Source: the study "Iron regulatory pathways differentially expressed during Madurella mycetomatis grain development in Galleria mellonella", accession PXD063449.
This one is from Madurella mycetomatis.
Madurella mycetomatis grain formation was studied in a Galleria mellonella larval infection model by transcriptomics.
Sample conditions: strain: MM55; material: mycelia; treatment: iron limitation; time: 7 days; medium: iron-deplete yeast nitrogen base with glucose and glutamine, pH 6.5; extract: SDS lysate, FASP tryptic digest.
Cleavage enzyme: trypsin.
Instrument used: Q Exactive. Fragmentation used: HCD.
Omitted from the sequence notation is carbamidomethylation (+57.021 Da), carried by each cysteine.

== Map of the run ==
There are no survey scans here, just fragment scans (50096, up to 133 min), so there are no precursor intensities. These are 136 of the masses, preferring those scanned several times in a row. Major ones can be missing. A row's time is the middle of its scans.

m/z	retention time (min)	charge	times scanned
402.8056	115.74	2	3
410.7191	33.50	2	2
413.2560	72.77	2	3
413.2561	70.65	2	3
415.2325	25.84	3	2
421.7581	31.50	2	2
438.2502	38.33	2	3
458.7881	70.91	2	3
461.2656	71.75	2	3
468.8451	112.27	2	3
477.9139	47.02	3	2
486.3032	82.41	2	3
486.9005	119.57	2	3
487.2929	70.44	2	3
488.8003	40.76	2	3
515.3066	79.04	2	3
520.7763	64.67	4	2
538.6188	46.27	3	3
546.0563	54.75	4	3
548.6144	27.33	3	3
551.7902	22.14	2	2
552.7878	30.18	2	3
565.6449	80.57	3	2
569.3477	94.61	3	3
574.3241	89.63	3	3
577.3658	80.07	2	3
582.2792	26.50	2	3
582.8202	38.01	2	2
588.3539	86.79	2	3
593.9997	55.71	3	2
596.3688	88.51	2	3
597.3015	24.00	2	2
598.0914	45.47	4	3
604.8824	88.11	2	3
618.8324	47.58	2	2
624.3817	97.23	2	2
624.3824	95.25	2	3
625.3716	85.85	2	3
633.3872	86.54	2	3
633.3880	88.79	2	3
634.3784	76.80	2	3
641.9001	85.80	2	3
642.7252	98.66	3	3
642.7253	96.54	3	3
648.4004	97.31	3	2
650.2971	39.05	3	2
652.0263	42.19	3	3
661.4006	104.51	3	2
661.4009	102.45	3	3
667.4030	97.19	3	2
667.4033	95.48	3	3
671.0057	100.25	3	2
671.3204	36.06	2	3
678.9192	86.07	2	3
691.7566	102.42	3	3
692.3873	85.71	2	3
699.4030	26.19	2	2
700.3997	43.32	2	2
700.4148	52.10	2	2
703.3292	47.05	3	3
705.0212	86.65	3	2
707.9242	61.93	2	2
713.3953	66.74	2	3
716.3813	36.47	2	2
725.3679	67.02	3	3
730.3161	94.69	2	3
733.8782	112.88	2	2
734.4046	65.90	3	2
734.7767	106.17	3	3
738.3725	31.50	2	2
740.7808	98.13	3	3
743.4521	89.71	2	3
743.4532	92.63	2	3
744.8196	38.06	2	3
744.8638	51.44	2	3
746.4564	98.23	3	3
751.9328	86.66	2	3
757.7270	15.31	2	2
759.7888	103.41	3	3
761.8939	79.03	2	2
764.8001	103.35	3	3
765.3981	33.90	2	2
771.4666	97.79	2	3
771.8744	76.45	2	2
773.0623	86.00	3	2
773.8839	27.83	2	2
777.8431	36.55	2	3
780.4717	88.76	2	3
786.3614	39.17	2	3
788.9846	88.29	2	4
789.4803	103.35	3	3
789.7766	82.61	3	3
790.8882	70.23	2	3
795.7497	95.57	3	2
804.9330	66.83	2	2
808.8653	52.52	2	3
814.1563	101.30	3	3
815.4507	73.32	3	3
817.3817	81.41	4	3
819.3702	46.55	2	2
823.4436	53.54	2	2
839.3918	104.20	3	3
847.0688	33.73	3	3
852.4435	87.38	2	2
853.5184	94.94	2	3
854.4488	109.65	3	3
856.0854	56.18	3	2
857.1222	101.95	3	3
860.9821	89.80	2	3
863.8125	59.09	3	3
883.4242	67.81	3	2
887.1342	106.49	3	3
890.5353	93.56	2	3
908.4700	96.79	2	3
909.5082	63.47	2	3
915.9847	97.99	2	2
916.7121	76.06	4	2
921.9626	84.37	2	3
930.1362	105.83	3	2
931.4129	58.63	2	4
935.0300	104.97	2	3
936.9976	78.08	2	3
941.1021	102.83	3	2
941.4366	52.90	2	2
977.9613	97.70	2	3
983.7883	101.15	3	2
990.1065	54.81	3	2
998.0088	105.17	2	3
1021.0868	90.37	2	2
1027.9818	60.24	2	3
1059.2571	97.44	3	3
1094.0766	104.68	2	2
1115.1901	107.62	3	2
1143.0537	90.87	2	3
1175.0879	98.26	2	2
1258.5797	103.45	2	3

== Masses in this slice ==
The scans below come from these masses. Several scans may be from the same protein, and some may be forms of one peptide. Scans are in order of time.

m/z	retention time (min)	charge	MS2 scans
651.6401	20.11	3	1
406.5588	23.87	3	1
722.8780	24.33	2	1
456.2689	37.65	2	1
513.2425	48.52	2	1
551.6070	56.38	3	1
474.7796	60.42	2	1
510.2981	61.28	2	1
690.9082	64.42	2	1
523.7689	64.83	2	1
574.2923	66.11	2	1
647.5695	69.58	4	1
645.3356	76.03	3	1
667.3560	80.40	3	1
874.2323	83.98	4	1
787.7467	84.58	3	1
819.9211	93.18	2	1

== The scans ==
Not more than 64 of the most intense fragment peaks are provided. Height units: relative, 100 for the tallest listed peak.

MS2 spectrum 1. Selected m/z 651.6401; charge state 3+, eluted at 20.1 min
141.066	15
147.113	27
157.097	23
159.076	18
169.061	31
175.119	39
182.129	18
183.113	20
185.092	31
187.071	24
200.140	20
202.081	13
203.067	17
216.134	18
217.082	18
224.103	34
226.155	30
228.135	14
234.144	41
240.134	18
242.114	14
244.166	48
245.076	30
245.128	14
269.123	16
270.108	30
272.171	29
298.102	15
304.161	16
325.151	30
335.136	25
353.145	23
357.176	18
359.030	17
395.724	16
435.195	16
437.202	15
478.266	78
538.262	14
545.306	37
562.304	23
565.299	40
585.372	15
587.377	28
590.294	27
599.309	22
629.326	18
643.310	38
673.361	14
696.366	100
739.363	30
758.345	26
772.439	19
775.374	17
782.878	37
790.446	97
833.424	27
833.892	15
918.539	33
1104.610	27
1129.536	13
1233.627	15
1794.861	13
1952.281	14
Marked peaks: {"147.113": "y1", "159.076": "a2", "169.061": "b2-H2O", "187.071": "b2", "216.134": "y2-H2O", "234.144": "y2", "270.108": "b3-H2O", "395.724": "y7^2+", "478.266": "y4", "565.299": "y5", "739.363": "y13^2+", "772.439": "y7-H2O", "782.878": "y14^2+", "790.446": "y7", "918.539": "y8", "1104.610": "y10"}
Plausible peptides:
#1 EGTTSDEEGEKPKSPFSK (99%)
From: PH domain-containing protein (MMYC01_201782, A0A175VVQ1)

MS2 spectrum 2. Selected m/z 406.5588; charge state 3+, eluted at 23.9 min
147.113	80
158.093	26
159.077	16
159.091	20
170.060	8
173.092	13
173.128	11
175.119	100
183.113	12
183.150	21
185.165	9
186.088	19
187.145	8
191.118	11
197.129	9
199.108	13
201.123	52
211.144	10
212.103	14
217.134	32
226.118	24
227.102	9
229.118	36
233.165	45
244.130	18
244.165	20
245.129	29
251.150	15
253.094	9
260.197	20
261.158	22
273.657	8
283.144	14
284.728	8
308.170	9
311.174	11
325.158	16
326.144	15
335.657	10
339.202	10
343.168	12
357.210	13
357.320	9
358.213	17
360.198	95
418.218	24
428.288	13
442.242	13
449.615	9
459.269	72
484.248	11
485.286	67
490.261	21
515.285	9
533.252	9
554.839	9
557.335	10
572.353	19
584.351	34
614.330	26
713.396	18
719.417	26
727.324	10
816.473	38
Marked peaks: {"158.093": "y1-NH3", "159.077": "b2", "175.119": "y1", "343.168": "y3-NH3", "358.213": "internal PFL", "360.198": "y3", "442.242": "y4-NH3", "459.269": "y4", "572.353": "y5", "719.417": "y6", "816.473": "y7"}
Plausible peptides:
#1 SADKPFLVGQR (99%)
From: V-type proton ATPase catalytic subunit A (MMYC01_205756, A0A175W0H4)

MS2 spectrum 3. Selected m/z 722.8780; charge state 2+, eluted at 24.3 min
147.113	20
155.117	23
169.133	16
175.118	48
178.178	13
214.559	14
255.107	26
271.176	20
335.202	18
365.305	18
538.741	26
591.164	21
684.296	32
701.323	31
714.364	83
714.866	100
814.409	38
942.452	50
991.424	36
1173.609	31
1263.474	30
Marked peaks: {"175.118": "y1", "255.107": "b2-NH3", "271.176": "y2-NH3", "684.296": "b6-NH3", "701.323": "b6", "714.364": "parent-NH3^2+", "714.866": "parent-NH3^2+ M+1", "814.409": "b7", "942.452": "b8", "1173.609": "y10"}
Plausible peptides:
#1 RDATQELQSQLR (90%)
From: V-type proton ATPase catalytic subunit A (MMYC01_205756, A0A175W0H4)

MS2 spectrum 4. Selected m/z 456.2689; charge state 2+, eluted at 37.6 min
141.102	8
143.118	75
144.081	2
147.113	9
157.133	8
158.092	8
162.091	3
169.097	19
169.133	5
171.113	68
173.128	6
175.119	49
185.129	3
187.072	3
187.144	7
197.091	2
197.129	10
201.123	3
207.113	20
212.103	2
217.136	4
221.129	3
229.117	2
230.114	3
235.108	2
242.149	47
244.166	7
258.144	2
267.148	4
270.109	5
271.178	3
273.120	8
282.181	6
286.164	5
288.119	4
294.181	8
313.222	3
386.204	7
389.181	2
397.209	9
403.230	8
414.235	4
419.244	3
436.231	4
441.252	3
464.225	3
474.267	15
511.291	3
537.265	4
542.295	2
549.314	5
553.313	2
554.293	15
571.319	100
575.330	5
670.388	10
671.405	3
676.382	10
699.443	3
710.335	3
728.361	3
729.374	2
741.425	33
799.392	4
Marked peaks: {"141.102": "internal PA-CO", "143.118": "a2", "158.092": "y1-NH3", "169.097": "internal PA", "169.133": "internal VP-CO", "171.113": "b2", "175.119": "y1", "197.129": "internal VP", "201.123": "internal LD-CO", "229.117": "internal LD", "242.149": "b3", "273.120": "y2-NH3", "282.181": "internal PAL", "286.164": "y5^2+", "386.204": "y3-NH3", "397.209": "internal PALD", "403.230": "y3", "419.244": "y8-NH3^2+", "474.267": "y4", "553.313": "y5-H2O", "554.293": "y5-NH3", "571.319": "y5", "670.388": "y6", "741.425": "y7"}
Plausible peptides:
#1 GIAVPALDR (99%)
From: V-type proton ATPase catalytic subunit A (MMYC01_205756, A0A175W0H4)
Likely co-fragmented peptide: LAGETFFK (2+), giving y1 147.113, b2 185.129, y2 294.181, y3 441.252, y4 542.295, y6 728.361, y7 799.392

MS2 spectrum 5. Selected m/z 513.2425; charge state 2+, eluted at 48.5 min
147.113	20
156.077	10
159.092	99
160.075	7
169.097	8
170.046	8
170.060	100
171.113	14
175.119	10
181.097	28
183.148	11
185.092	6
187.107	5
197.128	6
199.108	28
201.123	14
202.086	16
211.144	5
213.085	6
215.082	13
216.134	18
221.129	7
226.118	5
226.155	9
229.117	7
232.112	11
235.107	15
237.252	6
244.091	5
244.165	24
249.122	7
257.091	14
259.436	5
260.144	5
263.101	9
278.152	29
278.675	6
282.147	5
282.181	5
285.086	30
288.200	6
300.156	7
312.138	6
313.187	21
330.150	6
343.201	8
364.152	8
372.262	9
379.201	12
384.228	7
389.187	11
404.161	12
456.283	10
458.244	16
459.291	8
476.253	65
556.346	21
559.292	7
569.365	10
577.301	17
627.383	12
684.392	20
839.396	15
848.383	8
Marked peaks: {"147.113": "y1", "159.092": "imm(W)", "260.144": "y2-H2O", "278.152": "y2", "282.147": "internal TPT-H2O", "300.156": "internal TPT", "312.138": "internal PTM-H2O", "330.150": "internal PTM", "364.152": "internal DFT", "379.201": "y3", "458.244": "y4-H2O", "476.253": "y4", "559.292": "y5-H2O", "577.301": "y5", "839.396": "y7"}
Plausible peptides:
#1 WDFTPTMK (99%)
From: V-type proton ATPase catalytic subunit A (MMYC01_205756, A0A175W0H4)
Likely co-fragmented peptide: KVDIIDLLAPSKPK (3+), giving y2 244.165, y3 372.262, b4 456.283, y4 459.291, y5 556.346, b5 569.365, y6 627.383, b6 684.392

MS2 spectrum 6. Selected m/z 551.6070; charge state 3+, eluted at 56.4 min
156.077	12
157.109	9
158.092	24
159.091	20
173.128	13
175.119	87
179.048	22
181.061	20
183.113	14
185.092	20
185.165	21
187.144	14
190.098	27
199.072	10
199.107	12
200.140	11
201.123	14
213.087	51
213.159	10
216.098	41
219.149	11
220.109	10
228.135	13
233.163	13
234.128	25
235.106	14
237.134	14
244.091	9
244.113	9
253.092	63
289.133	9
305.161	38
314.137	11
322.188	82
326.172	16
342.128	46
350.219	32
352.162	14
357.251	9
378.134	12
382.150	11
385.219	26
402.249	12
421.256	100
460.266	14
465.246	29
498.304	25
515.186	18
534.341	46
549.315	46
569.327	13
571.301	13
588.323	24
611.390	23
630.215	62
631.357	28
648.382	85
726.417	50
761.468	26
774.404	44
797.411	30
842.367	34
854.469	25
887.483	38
Marked peaks: {"157.109": "y1-H2O", "158.092": "y1-NH3", "175.119": "y1", "185.165": "a2", "213.159": "b2", "305.161": "y2-NH3", "322.188": "y2", "350.219": "b3", "352.162": "internal VHD", "421.256": "y3", "465.246": "b4", "515.186": "internal HDFD", "534.341": "y4", "631.357": "y5-NH3", "648.382": "y5", "842.367": "b7"}
Plausible peptides:
#1 IVHDFDDYNLVFR (99%)
From: adenosylmethionine decarboxylase (MMYC01_209959, A0A175VQG7)

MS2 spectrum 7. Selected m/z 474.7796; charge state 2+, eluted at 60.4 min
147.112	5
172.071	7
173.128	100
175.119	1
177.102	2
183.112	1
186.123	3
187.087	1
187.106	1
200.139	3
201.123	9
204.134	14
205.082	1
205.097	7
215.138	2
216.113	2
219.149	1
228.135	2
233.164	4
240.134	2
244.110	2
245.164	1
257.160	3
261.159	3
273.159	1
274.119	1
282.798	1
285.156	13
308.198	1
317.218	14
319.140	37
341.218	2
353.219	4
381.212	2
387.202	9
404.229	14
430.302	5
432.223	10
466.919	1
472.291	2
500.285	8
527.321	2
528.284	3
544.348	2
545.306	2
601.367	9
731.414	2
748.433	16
Marked peaks: {"147.112": "y1", "172.071": "internal GN", "173.128": "a2", "177.102": "internal FG-CO", "183.112": "b2-H2O", "186.123": "y2-H2O", "187.106": "y2-NH3", "200.139": "internal NL-CO", "201.123": "b2", "204.134": "y2", "205.097": "internal FG", "228.135": "internal NL", "233.164": "internal IF-CO", "261.159": "internal IF", "285.156": "internal GNL", "317.218": "y3", "319.140": "internal FGN", "341.218": "internal NLL", "387.202": "b4-H2O", "430.302": "y4", "432.223": "internal IFGN", "527.321": "y5-NH3", "544.348": "y5", "601.367": "y6", "731.414": "y7-NH3", "748.433": "y7"}
Plausible peptides:
#1 SIFGNLLGK (99%)
From: PH domain-containing protein (MMYC01_201782, A0A175VVQ1)

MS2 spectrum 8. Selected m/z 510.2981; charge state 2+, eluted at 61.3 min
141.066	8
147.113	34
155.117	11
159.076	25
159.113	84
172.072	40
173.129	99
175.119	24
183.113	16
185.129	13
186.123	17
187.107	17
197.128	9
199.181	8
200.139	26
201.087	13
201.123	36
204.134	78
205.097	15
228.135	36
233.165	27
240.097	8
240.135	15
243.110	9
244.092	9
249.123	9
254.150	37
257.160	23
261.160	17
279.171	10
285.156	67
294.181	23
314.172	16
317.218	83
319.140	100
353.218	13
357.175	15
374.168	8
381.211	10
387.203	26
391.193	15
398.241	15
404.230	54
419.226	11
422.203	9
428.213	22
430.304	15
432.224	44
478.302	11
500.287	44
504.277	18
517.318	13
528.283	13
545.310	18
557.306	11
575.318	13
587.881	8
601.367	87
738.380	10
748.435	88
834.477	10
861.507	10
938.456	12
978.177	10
Against scan 7, the neutral mass is about 71.04 Da heavier. Recurring here: that scan's y1, y2, y3, y4, y6 and y7.
Marked peaks: {"141.066": "b2-H2O", "147.113": "y1", "159.076": "b2", "186.123": "y2-H2O", "187.107": "y2-NH3", "204.134": "y2", "254.150": "b3-H2O", "285.156": "internal GNL", "317.218": "y3", "319.140": "internal FGN", "398.241": "internal GNLL", "419.226": "b4", "430.304": "y4", "432.224": "internal IFGN", "601.367": "y6", "748.435": "y7"}
Plausible peptides:
#1 ASIFGNLLGK (99%)
From: PH domain-containing protein (MMYC01_201782, A0A175VVQ1)

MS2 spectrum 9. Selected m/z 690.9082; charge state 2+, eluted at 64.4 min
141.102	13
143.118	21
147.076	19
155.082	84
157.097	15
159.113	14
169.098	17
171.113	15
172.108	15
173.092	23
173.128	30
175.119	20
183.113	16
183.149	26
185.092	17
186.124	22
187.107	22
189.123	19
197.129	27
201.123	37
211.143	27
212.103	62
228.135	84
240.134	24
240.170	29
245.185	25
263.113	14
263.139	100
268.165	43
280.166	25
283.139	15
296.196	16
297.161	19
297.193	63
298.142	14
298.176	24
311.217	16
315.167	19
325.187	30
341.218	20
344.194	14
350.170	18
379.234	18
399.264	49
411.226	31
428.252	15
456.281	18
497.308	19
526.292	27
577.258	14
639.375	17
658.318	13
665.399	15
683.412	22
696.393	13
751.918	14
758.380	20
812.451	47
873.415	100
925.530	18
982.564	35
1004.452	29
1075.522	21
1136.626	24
Marked peaks: {"245.185": "y2", "399.264": "y4", "456.281": "y5", "497.308": "b5", "665.399": "b7-H2O", "683.412": "b7", "812.451": "b8", "925.530": "b9", "982.564": "b10", "1136.626": "b12"}
Plausible peptides:
#1 TGKPLSVELGPGLL (85%)
#2 none of these (15%)
From: V-type proton ATPase catalytic subunit A (MMYC01_205756, A0A175W0H4)

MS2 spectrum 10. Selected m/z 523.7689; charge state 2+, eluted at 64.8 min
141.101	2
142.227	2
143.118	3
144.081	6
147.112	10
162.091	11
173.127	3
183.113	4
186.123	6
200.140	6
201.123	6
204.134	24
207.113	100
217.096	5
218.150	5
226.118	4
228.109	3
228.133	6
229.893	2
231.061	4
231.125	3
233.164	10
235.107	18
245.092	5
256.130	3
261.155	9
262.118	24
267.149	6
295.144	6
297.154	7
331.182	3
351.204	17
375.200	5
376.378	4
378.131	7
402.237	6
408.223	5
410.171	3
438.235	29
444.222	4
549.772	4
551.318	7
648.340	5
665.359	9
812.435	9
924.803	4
Marked peaks: {"147.112": "y1", "173.127": "internal IS-CO", "183.113": "internal IS-H2O", "186.123": "y2-H2O", "200.140": "internal NI-CO", "201.123": "internal IS", "204.134": "y2", "207.113": "a2", "217.096": "b2-H2O", "228.133": "internal NI", "235.107": "b2", "262.118": "internal FN", "267.149": "internal FF-CO", "295.144": "internal FF", "351.204": "y3", "375.200": "internal FNI", "438.235": "y4", "551.318": "y5", "648.340": "y6-NH3", "665.359": "y6", "812.435": "y7"}
Plausible peptides:
#1 SFFNISFGK (99%)
From: PH domain-containing protein (MMYC01_201782, A0A175VVQ1)

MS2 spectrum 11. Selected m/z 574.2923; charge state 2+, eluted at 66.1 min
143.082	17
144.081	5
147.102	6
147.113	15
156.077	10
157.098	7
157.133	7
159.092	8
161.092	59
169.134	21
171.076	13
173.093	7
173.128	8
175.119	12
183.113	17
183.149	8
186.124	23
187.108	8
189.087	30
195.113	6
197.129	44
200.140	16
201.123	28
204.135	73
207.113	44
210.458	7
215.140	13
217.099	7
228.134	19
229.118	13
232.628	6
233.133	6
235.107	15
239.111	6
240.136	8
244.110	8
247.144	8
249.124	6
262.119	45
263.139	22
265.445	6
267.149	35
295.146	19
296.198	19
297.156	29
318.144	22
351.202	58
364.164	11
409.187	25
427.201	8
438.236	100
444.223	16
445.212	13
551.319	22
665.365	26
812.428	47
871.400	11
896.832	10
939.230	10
Relative to scan 10, this peptide measures about 101.05 Da heavier. Shared peaks include scan 10's y1, y2, y3, y4, y5, y6 and y7.
Marked peaks: {"147.113": "y1", "161.092": "a2", "171.076": "b2-H2O", "173.128": "internal IS-CO", "183.113": "internal IS-H2O", "186.124": "y2-H2O", "187.108": "y2-NH3", "189.087": "b2", "200.140": "internal NI-CO", "201.123": "internal IS", "204.135": "y2", "207.113": "internal SF-CO", "217.099": "internal SF-H2O", "228.134": "internal NI", "235.107": "internal SF", "262.119": "internal FN", "267.149": "internal FF-CO", "295.146": "internal FF", "318.144": "b3-H2O", "351.202": "y3", "409.187": "internal FFN", "438.236": "y4", "551.319": "y5", "665.365": "y6", "812.428": "y7"}
Plausible peptides:
#1 TSFFNISFGK (99%)
From: PH domain-containing protein (MMYC01_201782, A0A175VVQ1)

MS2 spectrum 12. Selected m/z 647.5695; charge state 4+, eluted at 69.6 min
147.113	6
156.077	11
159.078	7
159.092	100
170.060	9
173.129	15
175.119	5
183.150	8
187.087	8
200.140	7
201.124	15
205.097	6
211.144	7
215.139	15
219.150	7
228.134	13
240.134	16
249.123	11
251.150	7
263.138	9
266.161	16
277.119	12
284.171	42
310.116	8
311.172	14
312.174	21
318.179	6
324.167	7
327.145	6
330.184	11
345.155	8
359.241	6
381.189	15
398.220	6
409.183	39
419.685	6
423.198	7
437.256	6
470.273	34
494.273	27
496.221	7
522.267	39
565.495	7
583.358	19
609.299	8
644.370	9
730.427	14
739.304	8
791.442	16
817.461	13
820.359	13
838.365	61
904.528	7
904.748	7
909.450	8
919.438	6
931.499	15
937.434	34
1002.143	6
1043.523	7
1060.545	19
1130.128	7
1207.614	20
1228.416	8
Marked peaks: {"147.113": "y1", "159.078": "internal GT", "159.092": "imm(W)", "173.129": "internal IS-CO", "201.124": "internal IS", "205.097": "b4^2+", "249.123": "internal FE-CO", "251.150": "internal HI", "266.161": "y2-H2O", "277.119": "internal FE", "284.171": "y2", "310.116": "internal GDH", "311.172": "y8^3+", "324.167": "internal SVH", "327.145": "internal WGT-H2O", "345.155": "internal WGT", "381.189": "a4", "409.183": "b4", "419.685": "b9^2+", "423.198": "internal GDHI", "470.273": "y4", "494.273": "a5", "522.267": "b5", "583.358": "y5", "609.299": "b6", "730.427": "y6", "817.461": "y7", "820.359": "b9-H2O", "838.365": "b9", "919.438": "b10-H2O", "931.499": "y8", "937.434": "b10", "1043.523": "y9-NH3", "1060.545": "y9", "1207.614": "y10"}
Plausible peptides:
#1 VGDHISGGDVWGTVFENSFISVHK (99%)
From: V-type proton ATPase catalytic subunit A (MMYC01_205756, A0A175W0H4)

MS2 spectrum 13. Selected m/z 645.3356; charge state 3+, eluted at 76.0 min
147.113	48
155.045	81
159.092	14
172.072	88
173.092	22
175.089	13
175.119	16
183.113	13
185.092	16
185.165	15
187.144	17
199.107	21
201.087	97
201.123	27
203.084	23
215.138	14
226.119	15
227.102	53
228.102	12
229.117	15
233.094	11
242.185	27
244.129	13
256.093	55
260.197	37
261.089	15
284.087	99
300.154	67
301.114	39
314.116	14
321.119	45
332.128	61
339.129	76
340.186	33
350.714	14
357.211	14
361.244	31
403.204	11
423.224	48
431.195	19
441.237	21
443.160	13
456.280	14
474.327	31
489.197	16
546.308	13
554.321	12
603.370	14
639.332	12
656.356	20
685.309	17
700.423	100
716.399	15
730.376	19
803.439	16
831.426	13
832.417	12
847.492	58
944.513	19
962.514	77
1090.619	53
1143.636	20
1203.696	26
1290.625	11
Marked peaks: {"147.113": "y1", "155.045": "b2-NH3", "172.072": "b2", "173.092": "internal AE-CO", "175.089": "internal MA-CO", "187.144": "internal LT-CO", "199.107": "internal PE-CO", "201.087": "internal AE", "201.123": "internal EV-CO", "203.084": "internal MA", "215.138": "internal LT", "227.102": "internal PE", "229.117": "internal EV", "233.094": "internal EM-CO", "242.185": "y2-H2O", "244.129": "internal KD", "260.197": "y2", "261.089": "internal EM", "284.087": "b3-NH3", "300.154": "internal AEV", "301.114": "b3", "314.116": "internal EMA-H2O", "332.128": "internal EMA", "340.186": "internal PEL", "350.714": "y6^2+", "357.211": "internal LKD", "361.244": "y3", "431.195": "internal MAEV", "441.237": "internal PELT", "456.280": "internal VLKD", "474.327": "y4", "489.197": "internal DFPE", "554.321": "internal PELTI", "603.370": "y5", "639.332": "parent-H2O^3+", "700.423": "y6", "847.492": "y7", "944.513": "y8-H2O", "962.514": "y8", "1090.619": "y9", "1203.696": "y10"}
Plausible peptides:
#1 GNEMAEVLKDFPELTIK (99%)
From: V-type proton ATPase catalytic subunit A (MMYC01_205756, A0A175W0H4)

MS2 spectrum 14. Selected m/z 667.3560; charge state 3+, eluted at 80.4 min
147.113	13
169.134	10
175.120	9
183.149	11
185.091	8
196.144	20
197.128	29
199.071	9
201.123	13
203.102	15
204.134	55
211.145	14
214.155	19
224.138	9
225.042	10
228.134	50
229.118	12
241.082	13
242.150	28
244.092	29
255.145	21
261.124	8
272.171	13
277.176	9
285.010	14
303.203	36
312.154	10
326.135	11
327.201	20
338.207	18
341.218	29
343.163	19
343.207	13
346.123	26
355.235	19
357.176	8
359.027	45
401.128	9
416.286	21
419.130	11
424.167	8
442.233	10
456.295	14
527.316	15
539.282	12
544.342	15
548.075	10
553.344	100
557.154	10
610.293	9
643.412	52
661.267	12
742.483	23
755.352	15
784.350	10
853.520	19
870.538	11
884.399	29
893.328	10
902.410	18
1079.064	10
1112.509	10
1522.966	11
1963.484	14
Marked peaks: {"147.113": "y1", "204.134": "y2", "214.155": "a2", "224.138": "b2-H2O", "242.150": "b2", "303.203": "y3", "327.201": "internal QVV", "338.207": "b3-NH3", "341.218": "internal VQL", "343.163": "internal DQV", "346.123": "internal SEE", "355.235": "b3", "357.176": "internal LDQ", "416.286": "y4", "442.233": "internal DQVV", "527.316": "y5-NH3", "539.282": "b5-H2O", "544.342": "y5", "643.412": "y6", "742.483": "y7", "755.352": "b7-H2O", "853.520": "y8-NH3", "870.538": "y8", "884.399": "b8-H2O", "902.410": "b8", "1112.509": "b10-H2O"}
Plausible peptides:
#1 QLLSDSEELDQVVQLVGK (99%)
From: V-type proton ATPase catalytic subunit A (MMYC01_205756, A0A175W0H4)

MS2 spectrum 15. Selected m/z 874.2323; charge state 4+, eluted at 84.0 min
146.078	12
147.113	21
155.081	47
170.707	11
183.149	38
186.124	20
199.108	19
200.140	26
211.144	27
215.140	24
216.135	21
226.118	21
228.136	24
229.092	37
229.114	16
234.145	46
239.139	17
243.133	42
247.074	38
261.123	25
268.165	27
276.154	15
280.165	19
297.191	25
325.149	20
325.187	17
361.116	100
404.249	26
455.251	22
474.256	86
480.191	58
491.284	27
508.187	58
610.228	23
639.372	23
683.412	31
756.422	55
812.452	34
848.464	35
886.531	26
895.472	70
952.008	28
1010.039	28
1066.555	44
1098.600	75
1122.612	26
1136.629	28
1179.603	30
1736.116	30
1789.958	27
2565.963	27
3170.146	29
Marked peaks: {"147.113": "y1", "216.135": "y2-H2O", "234.145": "y2", "268.165": "internal LGP", "325.187": "internal LGPG", "404.249": "y4", "474.256": "y5-NH3", "491.284": "y5", "639.372": "internal PLSVEL", "683.412": "b7", "756.422": "y14^2+", "812.452": "b8", "895.472": "y16^2+", "952.008": "y17^2+", "1122.612": "y20^2+", "1136.629": "b12", "1789.958": "y16"}
Plausible peptides:
#1 TGKPLSVELGPGLLNNIYDGIQRPLENISGISK as its M+1 isotope (75%)
#2 TGKPLSVELGPGLLNN(+0.98)IYDGIQRPLENISGISK (5%)
#3 TGKPLSVELGPGLLN(+0.98)NIYDGIQRPLENISGISK (5%)
The extra dalton could be deamidation or an isotope peak.
From: V-type proton ATPase catalytic subunit A (MMYC01_205756, A0A175W0H4)

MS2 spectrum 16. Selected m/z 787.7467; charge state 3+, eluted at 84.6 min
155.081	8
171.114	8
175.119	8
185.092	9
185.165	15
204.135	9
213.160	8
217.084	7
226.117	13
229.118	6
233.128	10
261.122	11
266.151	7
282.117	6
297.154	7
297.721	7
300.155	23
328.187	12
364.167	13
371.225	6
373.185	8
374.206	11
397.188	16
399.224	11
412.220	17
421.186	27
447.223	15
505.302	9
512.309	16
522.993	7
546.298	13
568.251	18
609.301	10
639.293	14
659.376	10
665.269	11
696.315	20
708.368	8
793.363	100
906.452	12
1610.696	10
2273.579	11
Marked peaks: {"155.081": "internal PG", "171.114": "internal VA", "185.092": "internal PS", "185.165": "a2", "204.135": "y2", "213.160": "b2", "229.118": "internal LD", "300.155": "internal LDA", "328.187": "b3", "364.167": "y3", "373.185": "internal PGAF", "397.188": "y8^2+", "399.224": "b4", "412.220": "internal PSVQ", "421.186": "y4", "447.223": "internal DALF", "512.309": "b5", "568.251": "y5", "609.301": "y13-NH3^2+", "639.293": "y6", "659.376": "b6", "696.315": "y7", "793.363": "y8", "906.452": "y9"}
Plausible peptides:
#1 VLDALFPSVQGGTVAIPGAFGCGK (99%)
From: V-type proton ATPase catalytic subunit A (MMYC01_205756, A0A175W0H4)

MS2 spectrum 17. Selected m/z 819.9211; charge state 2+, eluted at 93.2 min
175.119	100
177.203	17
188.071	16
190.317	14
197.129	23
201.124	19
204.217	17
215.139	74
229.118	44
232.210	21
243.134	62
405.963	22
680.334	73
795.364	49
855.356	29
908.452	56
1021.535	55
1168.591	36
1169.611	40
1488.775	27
Marked peaks: {"175.119": "y1", "201.124": "internal VE-CO", "215.139": "a2", "229.118": "internal VE", "243.134": "b2", "680.334": "y5", "795.364": "y6", "908.452": "y7", "1021.535": "y8", "1168.591": "y9", "1169.611": "b10-NH3"}
Plausible peptides:
#1 ELVEFILDQVYDR (99%)
From: Histone-lysine N-methyltransferase, H3 lysine-79 specific (MMYC01_204741, A0A175W603)

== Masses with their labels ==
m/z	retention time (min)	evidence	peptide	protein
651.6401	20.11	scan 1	EGTTSDEEGEKPKSPFSK	PH domain-containing protein (A0A175VVQ1)
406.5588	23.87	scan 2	SADKPFLVGQR	V-type proton ATPase catalytic subunit A (A0A175W0H4)
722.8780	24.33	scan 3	RDATQELQSQLR	V-type proton ATPase catalytic subunit A (A0A175W0H4)
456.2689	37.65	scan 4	GIAVPALDR	V-type proton ATPase catalytic subunit A (A0A175W0H4)
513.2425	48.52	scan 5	WDFTPTMK	V-type proton ATPase catalytic subunit A (A0A175W0H4)
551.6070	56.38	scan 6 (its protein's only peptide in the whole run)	IVHDFDDYNLVFR	adenosylmethionine decarboxylase (A0A175VQG7) (rests on one peptide)
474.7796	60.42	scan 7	SIFGNLLGK	PH domain-containing protein (A0A175VVQ1)
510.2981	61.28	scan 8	ASIFGNLLGK	PH domain-containing protein (A0A175VVQ1)
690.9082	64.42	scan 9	TGKPLSVELGPGLL	V-type proton ATPase catalytic subunit A (A0A175W0H4)
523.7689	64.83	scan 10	SFFNISFGK	PH domain-containing protein (A0A175VVQ1)
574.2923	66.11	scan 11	TSFFNISFGK	PH domain-containing protein (A0A175VVQ1)
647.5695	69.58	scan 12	VGDHISGGDVWGTVFENSFISVHK	V-type proton ATPase catalytic subunit A (A0A175W0H4)
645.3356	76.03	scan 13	GNEMAEVLKDFPELTIK	V-type proton ATPase catalytic subunit A (A0A175W0H4)
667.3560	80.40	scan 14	QLLSDSEELDQVVQLVGK	V-type proton ATPase catalytic subunit A (A0A175W0H4)
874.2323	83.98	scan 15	TGKPLSVELGPGLLNNIYDGIQRPLENISGISK as its M+1 isotope (uncertain)	V-type proton ATPase catalytic subunit A (A0A175W0H4)
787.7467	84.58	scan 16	VLDALFPSVQGGTVAIPGAFGCGK	V-type proton ATPase catalytic subunit A (A0A175W0H4)
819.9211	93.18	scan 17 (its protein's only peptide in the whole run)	ELVEFILDQVYDR	Histone-lysine N-methyltransferase, H3 lysine-79 specific (A0A175W603) (rests on one peptide)

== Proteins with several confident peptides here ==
- Scans 1, 7, 8, 10 and 11: 5 peptides of PH domain-containing protein (MMYC01_201782, A0A175VVQ1). These scans cover residues 307-316, 406-415 and 499-516 of its 589 residues.
- Scans 2, 3, 4, 5, 9, 12, 13, 14, 15 and 16: 10 peptides of V-type proton ATPase catalytic subunit A (MMYC01_205756, A0A175W0H4). These scans cover residues 79-111, 118-126, 130-161, 218-252, 277-293, 477-494 and 561-572 of its 574 residues.